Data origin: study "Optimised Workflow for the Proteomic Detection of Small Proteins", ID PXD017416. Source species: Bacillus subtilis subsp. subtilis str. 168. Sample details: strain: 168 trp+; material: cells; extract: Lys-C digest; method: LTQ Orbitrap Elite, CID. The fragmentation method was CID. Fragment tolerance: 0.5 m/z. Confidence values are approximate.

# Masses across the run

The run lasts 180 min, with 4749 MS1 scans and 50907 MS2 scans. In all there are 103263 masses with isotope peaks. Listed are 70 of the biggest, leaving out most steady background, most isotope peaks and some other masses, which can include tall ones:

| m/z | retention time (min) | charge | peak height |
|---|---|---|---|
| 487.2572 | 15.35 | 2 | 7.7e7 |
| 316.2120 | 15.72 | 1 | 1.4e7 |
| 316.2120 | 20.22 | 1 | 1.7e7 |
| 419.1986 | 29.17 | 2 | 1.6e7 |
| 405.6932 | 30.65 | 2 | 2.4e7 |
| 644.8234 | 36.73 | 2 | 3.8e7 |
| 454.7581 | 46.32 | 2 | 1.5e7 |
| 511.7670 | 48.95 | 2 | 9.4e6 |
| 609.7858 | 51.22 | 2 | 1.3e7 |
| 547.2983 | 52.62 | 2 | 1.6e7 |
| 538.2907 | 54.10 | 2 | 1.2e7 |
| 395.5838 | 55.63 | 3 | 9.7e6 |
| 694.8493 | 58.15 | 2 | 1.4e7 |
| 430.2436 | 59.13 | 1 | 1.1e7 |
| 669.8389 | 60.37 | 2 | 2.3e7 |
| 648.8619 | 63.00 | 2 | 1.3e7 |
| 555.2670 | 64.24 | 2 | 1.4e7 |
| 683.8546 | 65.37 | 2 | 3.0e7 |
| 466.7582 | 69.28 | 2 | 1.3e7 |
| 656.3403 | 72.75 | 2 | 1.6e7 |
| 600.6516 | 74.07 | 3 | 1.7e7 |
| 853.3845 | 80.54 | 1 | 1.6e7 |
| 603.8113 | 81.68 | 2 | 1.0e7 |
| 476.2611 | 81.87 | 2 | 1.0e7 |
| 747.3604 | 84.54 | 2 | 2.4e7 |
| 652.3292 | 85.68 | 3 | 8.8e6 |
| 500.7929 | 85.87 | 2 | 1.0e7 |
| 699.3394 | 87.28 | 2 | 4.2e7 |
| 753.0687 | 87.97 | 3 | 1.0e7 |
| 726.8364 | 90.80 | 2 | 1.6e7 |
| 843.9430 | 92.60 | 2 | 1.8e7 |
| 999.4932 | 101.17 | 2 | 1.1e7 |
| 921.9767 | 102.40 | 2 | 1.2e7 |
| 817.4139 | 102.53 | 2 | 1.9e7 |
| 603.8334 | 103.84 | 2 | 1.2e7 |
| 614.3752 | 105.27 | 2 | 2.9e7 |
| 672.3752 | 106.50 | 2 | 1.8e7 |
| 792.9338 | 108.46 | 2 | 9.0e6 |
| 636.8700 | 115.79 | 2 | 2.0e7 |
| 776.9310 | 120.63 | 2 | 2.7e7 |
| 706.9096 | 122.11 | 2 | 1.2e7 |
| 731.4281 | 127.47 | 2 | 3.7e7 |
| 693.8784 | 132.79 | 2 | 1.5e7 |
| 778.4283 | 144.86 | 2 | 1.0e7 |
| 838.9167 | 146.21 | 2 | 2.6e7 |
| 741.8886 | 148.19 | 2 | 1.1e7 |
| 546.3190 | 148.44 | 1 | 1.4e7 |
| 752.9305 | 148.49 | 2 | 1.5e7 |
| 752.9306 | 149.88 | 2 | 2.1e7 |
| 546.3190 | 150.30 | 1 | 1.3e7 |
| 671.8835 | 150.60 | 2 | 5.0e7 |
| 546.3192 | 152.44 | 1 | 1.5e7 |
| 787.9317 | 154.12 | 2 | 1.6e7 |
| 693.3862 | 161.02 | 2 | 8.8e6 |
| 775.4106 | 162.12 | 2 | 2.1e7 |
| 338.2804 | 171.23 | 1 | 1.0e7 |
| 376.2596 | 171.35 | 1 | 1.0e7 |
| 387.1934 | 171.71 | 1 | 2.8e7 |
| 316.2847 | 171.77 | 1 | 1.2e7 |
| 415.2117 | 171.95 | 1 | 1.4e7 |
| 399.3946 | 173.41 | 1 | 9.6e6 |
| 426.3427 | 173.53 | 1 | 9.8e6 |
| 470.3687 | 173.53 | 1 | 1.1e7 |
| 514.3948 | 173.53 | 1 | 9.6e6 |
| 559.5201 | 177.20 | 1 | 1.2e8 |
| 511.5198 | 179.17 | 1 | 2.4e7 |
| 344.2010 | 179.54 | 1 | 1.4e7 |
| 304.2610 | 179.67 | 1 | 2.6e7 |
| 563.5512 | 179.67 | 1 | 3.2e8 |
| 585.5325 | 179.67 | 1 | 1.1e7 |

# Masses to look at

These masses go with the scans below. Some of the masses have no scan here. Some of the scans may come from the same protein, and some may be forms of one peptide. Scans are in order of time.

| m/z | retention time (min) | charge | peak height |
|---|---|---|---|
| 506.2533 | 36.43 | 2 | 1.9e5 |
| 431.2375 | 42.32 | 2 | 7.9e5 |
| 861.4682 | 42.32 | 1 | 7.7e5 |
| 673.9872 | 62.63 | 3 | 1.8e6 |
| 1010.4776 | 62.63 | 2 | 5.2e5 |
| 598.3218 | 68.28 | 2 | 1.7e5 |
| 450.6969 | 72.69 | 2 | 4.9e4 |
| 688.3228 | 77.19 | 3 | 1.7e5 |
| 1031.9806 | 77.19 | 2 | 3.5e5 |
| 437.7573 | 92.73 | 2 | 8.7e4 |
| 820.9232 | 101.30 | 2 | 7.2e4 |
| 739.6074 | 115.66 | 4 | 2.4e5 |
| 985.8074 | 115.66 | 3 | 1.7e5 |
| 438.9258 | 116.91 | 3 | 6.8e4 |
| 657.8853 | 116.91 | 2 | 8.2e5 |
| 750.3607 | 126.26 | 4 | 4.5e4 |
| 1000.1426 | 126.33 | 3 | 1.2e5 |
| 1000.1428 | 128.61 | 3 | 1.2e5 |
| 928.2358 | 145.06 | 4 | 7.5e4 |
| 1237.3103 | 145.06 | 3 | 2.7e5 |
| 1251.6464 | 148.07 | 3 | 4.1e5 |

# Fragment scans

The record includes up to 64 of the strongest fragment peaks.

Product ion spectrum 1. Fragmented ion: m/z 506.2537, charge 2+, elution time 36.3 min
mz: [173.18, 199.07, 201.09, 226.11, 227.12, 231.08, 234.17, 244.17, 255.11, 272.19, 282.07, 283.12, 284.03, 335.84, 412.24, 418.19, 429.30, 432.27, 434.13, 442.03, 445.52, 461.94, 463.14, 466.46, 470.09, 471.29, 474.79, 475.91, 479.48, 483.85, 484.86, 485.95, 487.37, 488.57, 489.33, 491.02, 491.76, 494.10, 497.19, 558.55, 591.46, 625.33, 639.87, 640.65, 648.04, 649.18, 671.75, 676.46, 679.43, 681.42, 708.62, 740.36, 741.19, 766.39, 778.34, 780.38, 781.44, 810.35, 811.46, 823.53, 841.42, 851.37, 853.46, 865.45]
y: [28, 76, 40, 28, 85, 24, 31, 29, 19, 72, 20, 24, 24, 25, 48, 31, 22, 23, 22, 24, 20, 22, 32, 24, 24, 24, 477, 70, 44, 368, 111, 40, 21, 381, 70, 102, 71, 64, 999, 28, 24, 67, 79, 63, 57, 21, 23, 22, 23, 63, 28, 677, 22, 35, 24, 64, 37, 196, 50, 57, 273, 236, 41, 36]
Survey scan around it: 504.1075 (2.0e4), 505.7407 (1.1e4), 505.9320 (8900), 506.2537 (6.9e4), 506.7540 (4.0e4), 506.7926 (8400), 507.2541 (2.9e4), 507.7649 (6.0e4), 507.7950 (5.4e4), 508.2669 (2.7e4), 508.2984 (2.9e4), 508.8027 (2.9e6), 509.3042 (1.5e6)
Possible sequences:
1) [+57.0215]-LTDEYVSK, 80%
2) other, 20%
Source protein: Ribosome-recycling factor (frr, P81101), if the peptide is right
Peaks accounted for: {"precursor-H2O++": 497.19, "y6": 740.36, "y7": 841.42, "b2": 272.19, "y5": 625.33, "b7": 865.45, "y2": 234.17, "a2": 244.17, "b6": 778.34, "b5": 679.43, "y6 isotope": 741.19}

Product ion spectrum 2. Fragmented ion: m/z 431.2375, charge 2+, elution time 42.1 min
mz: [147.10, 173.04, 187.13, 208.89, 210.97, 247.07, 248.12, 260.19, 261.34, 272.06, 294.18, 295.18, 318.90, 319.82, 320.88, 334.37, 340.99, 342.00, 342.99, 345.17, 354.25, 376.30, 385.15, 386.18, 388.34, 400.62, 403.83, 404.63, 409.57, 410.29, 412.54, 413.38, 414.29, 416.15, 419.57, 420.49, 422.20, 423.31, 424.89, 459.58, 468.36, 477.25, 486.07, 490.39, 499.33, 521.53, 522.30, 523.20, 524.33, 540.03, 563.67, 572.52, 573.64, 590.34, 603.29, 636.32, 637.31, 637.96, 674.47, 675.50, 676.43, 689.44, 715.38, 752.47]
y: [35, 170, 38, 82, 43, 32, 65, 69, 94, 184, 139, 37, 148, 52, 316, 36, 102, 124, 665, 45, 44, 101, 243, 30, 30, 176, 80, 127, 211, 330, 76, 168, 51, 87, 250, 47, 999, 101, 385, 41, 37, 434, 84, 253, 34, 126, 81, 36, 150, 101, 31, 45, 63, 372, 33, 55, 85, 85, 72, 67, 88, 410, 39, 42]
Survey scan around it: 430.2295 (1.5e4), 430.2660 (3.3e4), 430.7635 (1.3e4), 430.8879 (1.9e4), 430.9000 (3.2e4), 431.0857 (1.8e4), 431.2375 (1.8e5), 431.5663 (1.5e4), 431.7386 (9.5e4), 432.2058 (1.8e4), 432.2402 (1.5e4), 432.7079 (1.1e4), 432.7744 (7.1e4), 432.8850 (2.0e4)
Possible sequences:
1) [+43.0058]-EVLTQTK, 90%
Source protein: Ribosome-recycling factor (frr, P81101)
Peaks accounted for: {"precursor-H2O++": 422.20, "y4": 477.25, "y6": 689.44, "y5": 590.34, "b3": 385.15, "b2": 272.06, "b1": 173.04, "y3": 376.30, "y2": 248.12, "y6++": 345.17, "b6": 715.38, "y1": 147.10, "b3 isotope": 386.18}

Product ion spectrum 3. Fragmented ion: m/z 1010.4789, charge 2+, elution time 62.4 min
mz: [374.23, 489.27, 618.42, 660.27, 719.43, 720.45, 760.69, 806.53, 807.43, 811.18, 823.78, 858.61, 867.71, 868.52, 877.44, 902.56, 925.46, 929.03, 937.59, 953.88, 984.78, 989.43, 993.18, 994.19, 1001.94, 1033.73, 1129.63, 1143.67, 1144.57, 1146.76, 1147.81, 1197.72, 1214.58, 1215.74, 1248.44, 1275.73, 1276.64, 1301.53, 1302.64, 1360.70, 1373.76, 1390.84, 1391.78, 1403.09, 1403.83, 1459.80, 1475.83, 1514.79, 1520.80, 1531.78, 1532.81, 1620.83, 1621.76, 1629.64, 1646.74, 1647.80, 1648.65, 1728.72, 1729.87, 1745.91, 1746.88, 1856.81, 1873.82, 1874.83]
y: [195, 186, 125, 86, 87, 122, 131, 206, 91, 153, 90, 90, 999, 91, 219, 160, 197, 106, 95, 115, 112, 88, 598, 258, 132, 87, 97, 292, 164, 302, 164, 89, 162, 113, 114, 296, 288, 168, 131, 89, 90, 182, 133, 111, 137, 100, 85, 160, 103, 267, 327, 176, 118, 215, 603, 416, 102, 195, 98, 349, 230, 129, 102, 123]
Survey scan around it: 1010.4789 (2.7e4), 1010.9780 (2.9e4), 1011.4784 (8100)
Possible sequences:
1) NGDITEDELRASTEDVQK, 99%
Source protein: Ribosome-recycling factor (frr, P81101)
Peaks accounted for: {"y15++": 867.71, "b15": 1646.74, "b15 isotope": 1647.80, "b16": 1745.91, "y10": 1146.76, "y11": 1275.73, "b10": 1143.67, "y11 isotope": 1276.64, "b14": 1531.78, "b16 isotope": 1746.88, "y8": 877.44, "b15-NH3": 1629.64, "y7": 806.53, "b16-NH3": 1728.72, "y3": 374.23, "y4": 489.27, "y12": 1390.84, "y14": 1620.83, "b12": 1301.53, "b10 isotope": 1144.57, "y10 isotope": 1147.81, "b11": 1214.58, "b14-NH3": 1514.79, "y14++": 811.18, "y12 isotope": 1391.78, "b12 isotope": 1302.64, "y13++": 760.69, "b17-NH3": 1856.81, "y5": 618.42, "b17 isotope": 1874.83, "y14 isotope": 1621.76, "y17++": 953.88, "b11 isotope": 1215.74, "b17": 1873.82, "b16-NH3 isotope": 1729.87, "y10-NH3": 1129.63, "b17++": 937.59, "y7 isotope": 807.43, "y12-NH3": 1373.76, "b11-NH3": 1197.72, "y9": 1033.73, "y6": 719.43}

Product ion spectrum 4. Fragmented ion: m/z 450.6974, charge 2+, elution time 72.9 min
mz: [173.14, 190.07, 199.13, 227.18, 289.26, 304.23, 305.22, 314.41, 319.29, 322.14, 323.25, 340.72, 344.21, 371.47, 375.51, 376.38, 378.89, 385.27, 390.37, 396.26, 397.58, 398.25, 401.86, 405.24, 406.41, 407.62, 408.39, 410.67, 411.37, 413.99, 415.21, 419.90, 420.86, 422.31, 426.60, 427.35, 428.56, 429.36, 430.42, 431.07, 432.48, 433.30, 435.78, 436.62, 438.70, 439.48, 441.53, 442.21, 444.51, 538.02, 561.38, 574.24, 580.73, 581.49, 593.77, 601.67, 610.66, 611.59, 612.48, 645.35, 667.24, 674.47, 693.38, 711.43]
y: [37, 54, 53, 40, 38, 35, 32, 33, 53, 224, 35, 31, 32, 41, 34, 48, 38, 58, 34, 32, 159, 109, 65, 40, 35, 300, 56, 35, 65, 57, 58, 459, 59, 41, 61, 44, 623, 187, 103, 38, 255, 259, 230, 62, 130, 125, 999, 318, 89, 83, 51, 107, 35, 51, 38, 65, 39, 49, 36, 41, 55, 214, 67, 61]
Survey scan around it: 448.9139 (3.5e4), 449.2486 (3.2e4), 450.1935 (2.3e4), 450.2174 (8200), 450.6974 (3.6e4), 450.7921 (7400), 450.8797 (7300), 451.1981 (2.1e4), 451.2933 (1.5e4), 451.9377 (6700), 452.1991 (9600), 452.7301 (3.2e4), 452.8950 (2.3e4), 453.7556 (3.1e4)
Possible sequences: unassigned

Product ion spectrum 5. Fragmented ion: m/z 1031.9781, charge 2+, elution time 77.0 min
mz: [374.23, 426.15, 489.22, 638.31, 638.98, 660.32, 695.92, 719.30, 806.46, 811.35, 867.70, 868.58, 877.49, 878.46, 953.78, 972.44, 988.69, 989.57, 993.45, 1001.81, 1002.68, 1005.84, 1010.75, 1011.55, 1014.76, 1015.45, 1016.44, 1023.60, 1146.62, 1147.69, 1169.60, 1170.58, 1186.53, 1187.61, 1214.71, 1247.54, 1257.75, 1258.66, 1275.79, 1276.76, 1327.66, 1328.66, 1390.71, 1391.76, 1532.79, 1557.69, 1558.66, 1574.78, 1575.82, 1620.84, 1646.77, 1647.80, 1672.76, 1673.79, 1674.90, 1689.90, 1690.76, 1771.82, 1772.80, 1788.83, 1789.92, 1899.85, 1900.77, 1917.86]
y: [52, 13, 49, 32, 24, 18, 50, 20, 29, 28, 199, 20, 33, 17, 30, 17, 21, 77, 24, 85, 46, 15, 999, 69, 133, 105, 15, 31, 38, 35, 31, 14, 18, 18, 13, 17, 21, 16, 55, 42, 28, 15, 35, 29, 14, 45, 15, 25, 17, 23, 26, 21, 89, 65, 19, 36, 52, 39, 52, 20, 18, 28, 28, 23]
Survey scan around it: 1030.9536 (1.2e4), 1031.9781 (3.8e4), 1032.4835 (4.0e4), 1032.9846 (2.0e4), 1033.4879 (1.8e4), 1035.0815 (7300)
Relative to scan 3, this peptide measures about 43.00 Da heavier. Recurring here: scan 3's y6, y7, y8, y10, y11, y12, y14 and y15++. Shifted by that mass: that scan's b10 to 1186.53, b14 to 1574.78, b15 to 1689.90, b16 to 1788.83.
Possible sequences:
1) [+43.0058]-NGDITEDELRASTEDVQK, 85%
2) other, 15%
Source protein: Ribosome-recycling factor (frr, P81101)
Peaks accounted for: {"y15++": 867.70, "y9-H2O": 1015.45, "b15-NH3": 1672.76, "b15-NH3 isotope": 1673.79, "y11": 1275.79, "y3": 374.23, "b16-NH3 isotope": 1772.80, "y12++": 695.92, "y4": 489.22, "b14-NH3": 1557.69, "y11 isotope": 1276.76, "b16-NH3": 1771.82, "y10": 1146.62, "b15": 1689.90, "y12": 1390.71, "y8": 877.49, "y11++": 638.31, "b10-NH3": 1169.60, "y12 isotope": 1391.76, "y7": 806.46, "b17-NH3 isotope": 1900.77, "b17-NH3": 1899.85, "b12-NH3": 1327.66, "b14": 1574.78, "y14": 1620.84, "y6": 719.30, "b16": 1788.83, "b16 isotope": 1789.92, "b10": 1186.53, "y8 isotope": 878.46, "b14 isotope": 1575.82, "b12-NH3 isotope": 1328.66, "b14-NH3 isotope": 1558.66, "b10-NH3 isotope": 1170.58, "b4-NH3": 426.15}

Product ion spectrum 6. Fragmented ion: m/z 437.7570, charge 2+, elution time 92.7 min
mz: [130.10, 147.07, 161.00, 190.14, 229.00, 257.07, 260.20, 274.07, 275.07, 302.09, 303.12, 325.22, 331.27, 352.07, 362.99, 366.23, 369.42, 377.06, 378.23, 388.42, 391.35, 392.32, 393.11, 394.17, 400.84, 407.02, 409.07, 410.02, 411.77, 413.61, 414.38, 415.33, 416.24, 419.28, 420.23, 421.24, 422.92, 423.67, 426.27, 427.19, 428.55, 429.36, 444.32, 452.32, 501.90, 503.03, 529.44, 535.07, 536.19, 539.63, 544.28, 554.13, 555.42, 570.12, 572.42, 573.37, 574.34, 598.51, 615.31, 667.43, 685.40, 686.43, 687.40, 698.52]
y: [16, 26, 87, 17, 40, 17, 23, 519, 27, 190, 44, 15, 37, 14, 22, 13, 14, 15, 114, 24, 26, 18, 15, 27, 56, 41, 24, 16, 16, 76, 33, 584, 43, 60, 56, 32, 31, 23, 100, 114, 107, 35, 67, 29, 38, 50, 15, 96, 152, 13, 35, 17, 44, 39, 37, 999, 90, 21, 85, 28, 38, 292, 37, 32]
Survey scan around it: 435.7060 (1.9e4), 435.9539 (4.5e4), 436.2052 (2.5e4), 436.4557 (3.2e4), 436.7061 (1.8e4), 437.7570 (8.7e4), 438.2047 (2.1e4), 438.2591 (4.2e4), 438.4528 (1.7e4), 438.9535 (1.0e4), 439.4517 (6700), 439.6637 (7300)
Possible sequences:
1) [+42.0106]-MKLEALK, 75%
2) MK[+42.0106]LEALK, 15%
Localization is not certain.
Source protein: FtsK/SpoIIIE domain-containing protein (P5658_24920, A0AC61YX72)
Peaks accounted for (top candidate): {"y5": 573.37, "b3": 415.33, "a2": 274.07, "b2": 302.09, "precursor-H2O++": 428.55, "y5 isotope": 574.34, "b5": 615.31, "y5-H2O": 555.42, "b3 isotope": 416.24, "y3": 331.27, "b4": 544.28, "y1": 147.07, "y2": 260.20}

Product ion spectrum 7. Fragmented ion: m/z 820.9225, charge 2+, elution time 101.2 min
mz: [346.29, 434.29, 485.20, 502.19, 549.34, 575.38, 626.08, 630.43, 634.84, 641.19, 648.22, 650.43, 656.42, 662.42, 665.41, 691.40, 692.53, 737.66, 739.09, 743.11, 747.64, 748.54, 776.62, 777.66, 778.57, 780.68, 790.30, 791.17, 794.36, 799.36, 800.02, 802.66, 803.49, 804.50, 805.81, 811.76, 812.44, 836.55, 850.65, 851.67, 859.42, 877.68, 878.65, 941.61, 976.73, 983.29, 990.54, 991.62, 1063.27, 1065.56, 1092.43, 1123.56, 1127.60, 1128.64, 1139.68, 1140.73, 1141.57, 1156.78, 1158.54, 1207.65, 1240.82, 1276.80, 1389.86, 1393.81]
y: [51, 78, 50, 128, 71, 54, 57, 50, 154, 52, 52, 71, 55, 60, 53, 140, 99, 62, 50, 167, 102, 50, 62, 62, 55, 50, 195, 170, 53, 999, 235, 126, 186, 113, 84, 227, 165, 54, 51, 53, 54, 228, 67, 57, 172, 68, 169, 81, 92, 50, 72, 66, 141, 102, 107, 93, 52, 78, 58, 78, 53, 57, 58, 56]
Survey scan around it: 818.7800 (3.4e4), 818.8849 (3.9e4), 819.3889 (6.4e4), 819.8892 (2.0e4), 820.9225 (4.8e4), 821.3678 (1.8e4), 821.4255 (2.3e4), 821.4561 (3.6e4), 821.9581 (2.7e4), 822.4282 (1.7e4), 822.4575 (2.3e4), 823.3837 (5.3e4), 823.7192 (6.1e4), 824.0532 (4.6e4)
Possible sequences:
1) [+43.0058]-LTDEYVSKIDSVTK, 90%
Source protein: Ribosome-recycling factor (frr, P81101)
Peaks accounted for: {"y8": 877.68, "precursor-H2O++": 811.76, "y7": 790.30, "y9": 976.73, "y13++": 743.11, "y11++": 634.84, "b4": 502.19, "y10": 1139.68, "y10 isotope": 1140.73, "b10": 1207.65, "y4": 434.29, "b9": 1092.43, "y5": 549.34, "y8 isotope": 878.65, "y6": 662.42, "b12": 1393.81, "y8-H2O": 859.42, "b5": 665.41}

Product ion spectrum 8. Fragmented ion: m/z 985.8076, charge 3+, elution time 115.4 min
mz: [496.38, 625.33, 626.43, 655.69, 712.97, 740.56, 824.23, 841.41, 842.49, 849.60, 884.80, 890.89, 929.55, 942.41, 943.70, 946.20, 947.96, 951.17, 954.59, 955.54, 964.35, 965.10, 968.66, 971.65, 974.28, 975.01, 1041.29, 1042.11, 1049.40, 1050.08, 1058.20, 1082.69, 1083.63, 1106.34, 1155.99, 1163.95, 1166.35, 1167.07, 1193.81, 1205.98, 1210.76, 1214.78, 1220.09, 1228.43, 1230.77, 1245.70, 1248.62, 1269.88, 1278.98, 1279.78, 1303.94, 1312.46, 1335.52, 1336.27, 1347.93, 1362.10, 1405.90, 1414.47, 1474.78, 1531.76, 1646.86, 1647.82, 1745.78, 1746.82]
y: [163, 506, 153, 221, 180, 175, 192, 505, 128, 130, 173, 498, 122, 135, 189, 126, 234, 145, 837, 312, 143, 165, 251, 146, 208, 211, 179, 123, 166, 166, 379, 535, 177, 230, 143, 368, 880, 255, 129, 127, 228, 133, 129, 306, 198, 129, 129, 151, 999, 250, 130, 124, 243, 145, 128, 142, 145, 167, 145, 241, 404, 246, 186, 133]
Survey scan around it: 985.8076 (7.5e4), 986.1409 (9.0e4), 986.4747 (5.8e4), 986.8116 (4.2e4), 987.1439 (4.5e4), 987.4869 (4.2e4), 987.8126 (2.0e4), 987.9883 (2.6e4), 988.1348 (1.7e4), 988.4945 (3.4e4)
Relative to scan 3, the neutral mass is about 935.46 Da heavier. Shared peaks include that scan's b11, b14, b15 and b16. Shifted by that mass, divided by the ion's charge: scan 3's y13++ to 1228.43 (y21++ here), y14++ to 1278.98 (y22++ here), y15++ to 1335.52 (y23++ here).
Possible sequences:
1) NGDITEDELRASTEDVQKLTDEYVSK, 99%
Source protein: Ribosome-recycling factor (frr, P81101)
Peaks accounted for: {"y22++": 1278.98, "b21++": 1166.35, "y8": 954.59, "y9": 1082.69, "y5": 625.33, "y7": 841.41, "y23+++": 890.89, "b15": 1646.86, "b19++": 1058.20, "y20++": 1163.95, "y8 isotope": 955.54, "y21++": 1228.43, "b15 isotope": 1647.82, "y23++": 1335.52, "b14": 1531.76, "y25+++": 947.96, "y19++": 1106.34, "y10": 1210.76, "y11++": 655.69, "b22++": 1230.77, "b15++": 824.23, "b16": 1745.78, "y12++": 712.97, "y9 isotope": 1083.63, "y6": 740.56, "y4": 496.38, "y5 isotope": 626.43, "y22-H2O++": 1269.88, "b24++": 1362.10, "b11": 1214.78, "b16 isotope": 1746.82, "y7 isotope": 842.49, "b23++": 1312.46}

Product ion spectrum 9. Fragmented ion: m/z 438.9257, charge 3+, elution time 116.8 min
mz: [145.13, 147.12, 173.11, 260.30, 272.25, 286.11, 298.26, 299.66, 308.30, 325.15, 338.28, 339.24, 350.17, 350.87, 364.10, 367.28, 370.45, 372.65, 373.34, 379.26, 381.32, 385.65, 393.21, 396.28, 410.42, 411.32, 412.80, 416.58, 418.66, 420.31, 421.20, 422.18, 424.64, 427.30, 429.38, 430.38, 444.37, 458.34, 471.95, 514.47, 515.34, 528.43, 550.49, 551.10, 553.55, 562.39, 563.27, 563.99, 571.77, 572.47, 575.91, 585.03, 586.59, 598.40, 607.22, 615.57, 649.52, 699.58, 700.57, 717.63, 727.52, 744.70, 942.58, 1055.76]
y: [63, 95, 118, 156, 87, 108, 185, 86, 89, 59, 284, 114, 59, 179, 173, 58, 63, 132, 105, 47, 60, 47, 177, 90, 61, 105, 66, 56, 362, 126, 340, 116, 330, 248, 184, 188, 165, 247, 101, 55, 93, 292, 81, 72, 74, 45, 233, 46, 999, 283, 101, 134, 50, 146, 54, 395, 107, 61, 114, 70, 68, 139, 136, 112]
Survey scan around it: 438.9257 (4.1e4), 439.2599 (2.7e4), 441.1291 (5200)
Possible sequences:
1) TAIGDIEK[+43.0058]AILK, 90%
Source protein: Ribosome-recycling factor (frr, P81101)
Peaks accounted for: {"y10++": 571.77, "y5": 615.57, "b10++": 528.43, "b8-H2O++ or y4-NH3": 427.30, "b5": 458.34, "y7++": 429.38, "b7++": 350.87, "y4": 444.37, "y2": 260.30, "y6": 744.70, "b9": 942.58, "b11++": 585.03, "b2": 173.11, "b7": 700.57, "b10": 1055.76, "y3": 373.34, "b9++": 471.95, "b11-H2O++": 575.91, "y1": 147.12, "y9++": 515.34, "y5++": 308.30, "y6-NH3": 727.52, "a2": 145.13}

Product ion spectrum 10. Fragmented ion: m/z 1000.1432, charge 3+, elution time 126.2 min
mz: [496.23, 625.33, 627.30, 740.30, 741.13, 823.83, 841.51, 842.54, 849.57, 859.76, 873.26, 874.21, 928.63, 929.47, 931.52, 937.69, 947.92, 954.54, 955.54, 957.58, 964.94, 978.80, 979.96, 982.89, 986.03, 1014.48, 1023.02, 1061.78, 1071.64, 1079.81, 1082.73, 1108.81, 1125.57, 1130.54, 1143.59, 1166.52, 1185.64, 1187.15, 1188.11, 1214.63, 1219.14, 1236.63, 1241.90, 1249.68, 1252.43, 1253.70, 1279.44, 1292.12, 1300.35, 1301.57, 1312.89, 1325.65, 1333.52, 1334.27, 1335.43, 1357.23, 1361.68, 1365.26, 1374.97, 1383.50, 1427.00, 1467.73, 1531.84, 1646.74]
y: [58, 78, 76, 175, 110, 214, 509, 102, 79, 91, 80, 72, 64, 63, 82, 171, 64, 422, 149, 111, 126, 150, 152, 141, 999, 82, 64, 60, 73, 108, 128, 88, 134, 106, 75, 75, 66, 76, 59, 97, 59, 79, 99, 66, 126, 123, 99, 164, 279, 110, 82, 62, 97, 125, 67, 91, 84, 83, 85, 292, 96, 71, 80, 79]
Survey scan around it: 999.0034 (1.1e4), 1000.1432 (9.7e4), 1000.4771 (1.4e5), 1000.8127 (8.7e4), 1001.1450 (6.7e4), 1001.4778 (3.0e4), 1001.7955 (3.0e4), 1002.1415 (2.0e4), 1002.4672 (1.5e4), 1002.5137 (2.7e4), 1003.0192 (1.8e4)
Relative to scan 8, the neutral mass is about 43.01 Da heavier. The peaks in common include that scan's b14, b15, b15++, y4, y5, y6, y7 and y8. Shifted by that mass, divided by the ion's charge: that scan's b19++ to 1079.81, b22++ to 1252.43, b23++ to 1333.52, b24++ to 1383.50, y9 to 1125.57.
Possible sequences:
1) NGDITEDELRASTEDVQK[+43.0058]LTDEYVSK, 90%
Source protein: Ribosome-recycling factor (frr, P81101)
Peaks accounted for: {"y7": 841.51, "y8": 954.54, "b24++": 1383.50, "y22++": 1300.35, "b15++": 823.83, "y6": 740.30, "b17++": 937.69, "y8 isotope": 955.54, "y9": 1125.57, "b22++": 1252.43, "y10": 1253.70, "y6 isotope": 741.13, "b19++": 1079.81, "b20++": 1130.54, "y7 isotope": 842.54, "b11": 1214.63, "b23++": 1333.52, "b25++": 1427.00, "b16++": 873.26, "b14": 1531.84, "y14++": 849.57, "y10-NH3": 1236.63, "b15": 1646.74, "y5": 625.33, "y10++": 627.30, "b10": 1143.59, "y12": 1467.73, "y21++": 1249.68, "b18++": 1023.02, "y4": 496.23}

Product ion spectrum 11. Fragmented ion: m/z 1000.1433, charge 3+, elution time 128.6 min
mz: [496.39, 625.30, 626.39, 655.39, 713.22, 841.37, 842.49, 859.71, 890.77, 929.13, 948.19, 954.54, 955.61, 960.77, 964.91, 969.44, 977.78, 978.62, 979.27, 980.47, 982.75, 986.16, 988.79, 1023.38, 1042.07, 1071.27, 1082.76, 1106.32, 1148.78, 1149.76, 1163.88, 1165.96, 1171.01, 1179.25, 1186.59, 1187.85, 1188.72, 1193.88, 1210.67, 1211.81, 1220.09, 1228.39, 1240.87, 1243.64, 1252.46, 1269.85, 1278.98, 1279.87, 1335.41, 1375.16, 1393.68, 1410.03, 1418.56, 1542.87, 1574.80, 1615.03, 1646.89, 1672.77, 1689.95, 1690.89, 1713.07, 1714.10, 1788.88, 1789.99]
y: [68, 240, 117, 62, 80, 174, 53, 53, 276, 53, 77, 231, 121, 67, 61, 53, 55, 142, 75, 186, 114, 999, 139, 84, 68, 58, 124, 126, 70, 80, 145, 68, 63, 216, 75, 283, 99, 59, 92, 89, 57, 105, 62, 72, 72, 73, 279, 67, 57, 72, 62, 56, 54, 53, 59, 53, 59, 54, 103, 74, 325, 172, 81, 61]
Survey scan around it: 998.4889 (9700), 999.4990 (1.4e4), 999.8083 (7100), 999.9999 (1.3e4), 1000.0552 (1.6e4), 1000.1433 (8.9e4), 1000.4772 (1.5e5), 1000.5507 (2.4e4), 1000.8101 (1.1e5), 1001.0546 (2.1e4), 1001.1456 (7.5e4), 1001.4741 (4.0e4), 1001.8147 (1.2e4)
The same precursor as scan 10, but 2 min later. A modification may sit on another residue here, which would move the fragments between the two sites. The peaks in common include that scan's b18++, b22++, y4, y5, y7 and y8.
Possible sequences:
1) [+43.0058]-NGDITEDELRASTEDVQKLTDEYVSK, 65%
2) other, 35%
Source protein: Ribosome-recycling factor (frr, P81101), if the peptide is right
Peaks accounted for: {"b21++": 1187.85, "y22++": 1278.98, "y23+++": 890.77, "y5": 625.30, "y8": 954.54, "y7": 841.37, "y20++": 1163.88, "y19++": 1106.32, "y9": 1082.76, "y8 isotope": 955.61, "y5 isotope": 626.39, "y21++": 1228.39, "b15": 1689.95, "y10": 1210.67, "b18++": 1023.38, "b16": 1788.88, "y12++": 713.22, "b10": 1186.59, "b15 isotope": 1690.89, "y22-H2O++": 1269.85, "b22++": 1252.46, "y4": 496.39, "b16 isotope": 1789.99, "b14": 1574.80, "y23++": 1335.41, "b15-NH3": 1672.77, "y7 isotope": 842.49, "y24+++": 929.13}

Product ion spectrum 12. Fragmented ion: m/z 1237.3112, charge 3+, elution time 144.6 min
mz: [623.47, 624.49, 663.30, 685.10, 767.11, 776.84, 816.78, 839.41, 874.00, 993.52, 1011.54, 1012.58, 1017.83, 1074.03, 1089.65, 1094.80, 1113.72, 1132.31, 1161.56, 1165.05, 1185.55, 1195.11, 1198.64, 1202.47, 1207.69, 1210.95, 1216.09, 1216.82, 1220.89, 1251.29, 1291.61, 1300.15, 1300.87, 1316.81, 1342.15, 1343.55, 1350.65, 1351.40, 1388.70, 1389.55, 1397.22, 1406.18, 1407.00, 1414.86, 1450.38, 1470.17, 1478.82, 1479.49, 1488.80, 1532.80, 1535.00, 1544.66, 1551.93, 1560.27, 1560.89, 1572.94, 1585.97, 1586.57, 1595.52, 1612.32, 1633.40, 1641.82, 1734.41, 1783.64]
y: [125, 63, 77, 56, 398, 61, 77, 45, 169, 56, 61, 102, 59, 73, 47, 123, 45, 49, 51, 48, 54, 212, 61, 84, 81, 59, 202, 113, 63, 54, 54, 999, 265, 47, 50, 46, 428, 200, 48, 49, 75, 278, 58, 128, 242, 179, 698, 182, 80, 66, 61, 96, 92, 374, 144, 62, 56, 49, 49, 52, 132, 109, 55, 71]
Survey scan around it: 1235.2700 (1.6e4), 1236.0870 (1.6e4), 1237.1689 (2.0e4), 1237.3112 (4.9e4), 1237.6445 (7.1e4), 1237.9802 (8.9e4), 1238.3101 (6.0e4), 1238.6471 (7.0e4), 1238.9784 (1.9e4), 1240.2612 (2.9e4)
Possible sequences:
1) VTVEYYGAQTPLNQLSSINVPEARMLVITPYDK, 90%
Source protein: Ribosome-recycling factor (frr, P81101)
Peaks accounted for: {"y23++": 1300.15, "y24++": 1350.65, "y13++": 767.11, "y28++": 1560.27, "y21++": 1195.11, "y5": 623.47, "y29+++": 1094.80, "y29++": 1641.82, "b28++": 1544.66, "b22++": 1202.47, "y13": 1532.80, "y5 isotope": 624.49, "b9": 1011.54, "b9-H2O": 993.52, "b29-H2O++": 1585.97, "y22++": 1251.29, "b20++": 1089.65}

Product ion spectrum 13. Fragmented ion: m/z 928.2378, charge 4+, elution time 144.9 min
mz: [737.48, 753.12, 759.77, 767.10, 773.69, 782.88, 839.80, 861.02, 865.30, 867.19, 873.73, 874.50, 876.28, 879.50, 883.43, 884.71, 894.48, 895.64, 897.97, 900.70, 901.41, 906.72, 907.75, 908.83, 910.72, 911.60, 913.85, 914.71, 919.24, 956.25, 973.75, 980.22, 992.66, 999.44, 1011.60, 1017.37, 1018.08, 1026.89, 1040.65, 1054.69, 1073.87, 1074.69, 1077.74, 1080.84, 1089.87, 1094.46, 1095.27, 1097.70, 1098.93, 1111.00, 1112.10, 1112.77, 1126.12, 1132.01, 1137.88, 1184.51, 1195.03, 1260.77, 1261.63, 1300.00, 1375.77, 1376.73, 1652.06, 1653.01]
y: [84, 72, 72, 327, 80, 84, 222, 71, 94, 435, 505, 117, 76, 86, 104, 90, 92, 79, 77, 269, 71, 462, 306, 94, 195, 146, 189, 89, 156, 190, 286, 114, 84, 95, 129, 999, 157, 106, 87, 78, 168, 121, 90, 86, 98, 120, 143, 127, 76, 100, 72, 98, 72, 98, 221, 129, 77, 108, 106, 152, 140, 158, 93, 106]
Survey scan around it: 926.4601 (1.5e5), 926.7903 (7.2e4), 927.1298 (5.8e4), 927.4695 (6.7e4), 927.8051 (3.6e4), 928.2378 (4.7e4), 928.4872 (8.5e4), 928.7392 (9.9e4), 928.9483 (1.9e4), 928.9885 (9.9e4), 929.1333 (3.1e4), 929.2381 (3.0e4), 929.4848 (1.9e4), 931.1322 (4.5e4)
Same neutral mass as scan 12, at another charge and at about the same time. Shared peaks include scan 12's b9, b20++, y13++, y21++ and y23++.
Possible sequences:
1) VTVEYYGAQTPLNQLSSINVPEARMLVITPYDK, 90%
Source protein: Ribosome-recycling factor (frr, P81101)
Peaks accounted for: {"y18++": 1017.37, "y15++": 873.73, "y23+++": 867.19, "y13++": 767.10, "y17++": 973.75, "y24+++": 900.70, "y20++ or y30+++": 1137.88, "y19++": 1073.87, "y23++": 1300.00, "b9": 1011.60, "b10-H2O": 1094.46, "b8": 883.43, "b20++": 1089.87, "y21++": 1195.03}

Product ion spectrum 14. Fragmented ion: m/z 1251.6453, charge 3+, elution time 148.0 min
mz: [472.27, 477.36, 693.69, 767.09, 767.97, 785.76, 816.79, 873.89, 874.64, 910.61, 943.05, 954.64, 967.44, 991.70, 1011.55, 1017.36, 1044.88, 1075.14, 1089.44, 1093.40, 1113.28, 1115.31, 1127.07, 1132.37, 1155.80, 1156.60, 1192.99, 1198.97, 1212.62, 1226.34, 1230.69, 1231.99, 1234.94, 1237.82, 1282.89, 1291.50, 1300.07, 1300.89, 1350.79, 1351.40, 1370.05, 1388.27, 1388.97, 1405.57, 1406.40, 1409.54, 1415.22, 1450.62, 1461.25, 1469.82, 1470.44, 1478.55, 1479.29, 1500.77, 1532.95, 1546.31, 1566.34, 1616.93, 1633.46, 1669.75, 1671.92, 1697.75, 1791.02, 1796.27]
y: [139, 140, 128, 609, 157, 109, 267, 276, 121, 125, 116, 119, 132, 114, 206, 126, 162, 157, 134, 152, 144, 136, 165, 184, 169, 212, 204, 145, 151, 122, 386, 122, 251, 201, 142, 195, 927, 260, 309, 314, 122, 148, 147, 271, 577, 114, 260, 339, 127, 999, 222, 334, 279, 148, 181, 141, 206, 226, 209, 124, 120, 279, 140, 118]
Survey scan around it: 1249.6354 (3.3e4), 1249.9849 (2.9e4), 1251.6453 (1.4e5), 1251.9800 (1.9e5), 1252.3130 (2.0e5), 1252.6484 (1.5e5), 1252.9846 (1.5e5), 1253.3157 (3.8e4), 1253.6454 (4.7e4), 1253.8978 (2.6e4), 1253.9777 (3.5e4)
Possible sequences:
1) [+43.0058]-VTVEYYGAQTPLNQLSSINVPEARMLVITPYDK, 35%
2) other, 65%
Source protein: Ribosome-recycling factor (frr, P81101), if the peptide is right
Peaks accounted for: {"y23++": 1300.07, "y13++": 767.09, "b26-H2O++": 1450.62, "y27++": 1478.55, "y13": 1532.95, "b4": 472.27, "y18++": 1017.36}

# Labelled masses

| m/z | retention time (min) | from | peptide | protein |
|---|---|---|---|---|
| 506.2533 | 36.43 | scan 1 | [+57.0215]-LTDEYVSK (uncertain) | frr, if the peptide is right |
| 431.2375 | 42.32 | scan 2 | [+43.0058]-EVLTQTK | frr |
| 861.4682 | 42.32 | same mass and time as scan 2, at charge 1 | [+43.0058]-EVLTQTK | frr |
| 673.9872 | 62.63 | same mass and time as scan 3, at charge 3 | NGDITEDELRASTEDVQK | frr |
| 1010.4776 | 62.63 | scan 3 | NGDITEDELRASTEDVQK | frr |
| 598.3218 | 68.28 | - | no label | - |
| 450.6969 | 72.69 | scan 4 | no label | - |
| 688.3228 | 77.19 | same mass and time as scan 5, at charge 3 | [+43.0058]-NGDITEDELRASTEDVQK | frr |
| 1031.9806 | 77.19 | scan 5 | [+43.0058]-NGDITEDELRASTEDVQK | frr |
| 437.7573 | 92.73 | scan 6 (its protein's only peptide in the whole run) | [+42.0106]-MKLEALK (site uncertain) | FtsK/SpoIIIE domain-containing protein (A0AC61YX72) (rests on one peptide) |
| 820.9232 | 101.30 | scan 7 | [+43.0058]-LTDEYVSKIDSVTK | frr |
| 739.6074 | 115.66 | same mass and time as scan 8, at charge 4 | NGDITEDELRASTEDVQKLTDEYVSK | frr |
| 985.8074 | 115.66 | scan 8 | NGDITEDELRASTEDVQKLTDEYVSK | frr |
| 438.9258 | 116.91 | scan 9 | TAIGDIEK[+43.0058]AILK | frr |
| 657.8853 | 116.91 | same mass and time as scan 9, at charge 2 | TAIGDIEK[+43.0058]AILK | frr |
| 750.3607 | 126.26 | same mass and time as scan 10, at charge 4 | NGDITEDELRASTEDVQK[+43.0058]LTDEYVSK | frr |
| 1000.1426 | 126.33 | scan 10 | NGDITEDELRASTEDVQK[+43.0058]LTDEYVSK | frr |
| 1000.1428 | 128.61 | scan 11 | [+43.0058]-NGDITEDELRASTEDVQKLTDEYVSK (uncertain) | frr, if the peptide is right |
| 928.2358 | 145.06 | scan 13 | VTVEYYGAQTPLNQLSSINVPEARMLVITPYDK | frr |
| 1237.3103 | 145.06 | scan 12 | VTVEYYGAQTPLNQLSSINVPEARMLVITPYDK | frr |
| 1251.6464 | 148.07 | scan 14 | [+43.0058]-VTVEYYGAQTPLNQLSSINVPEARMLVITPYDK (only a guess) | frr, if the peptide is right |

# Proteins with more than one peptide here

- Scans 2, 3, 5, 7, 8, 9, 10, 12 and 13: 6 peptides of Ribosome-recycling factor (frr, P81101). These scans cover residues 4-10, 40-84 and 145-176 of its 185 residues. Scans 1, 11 and 14 may belong here too.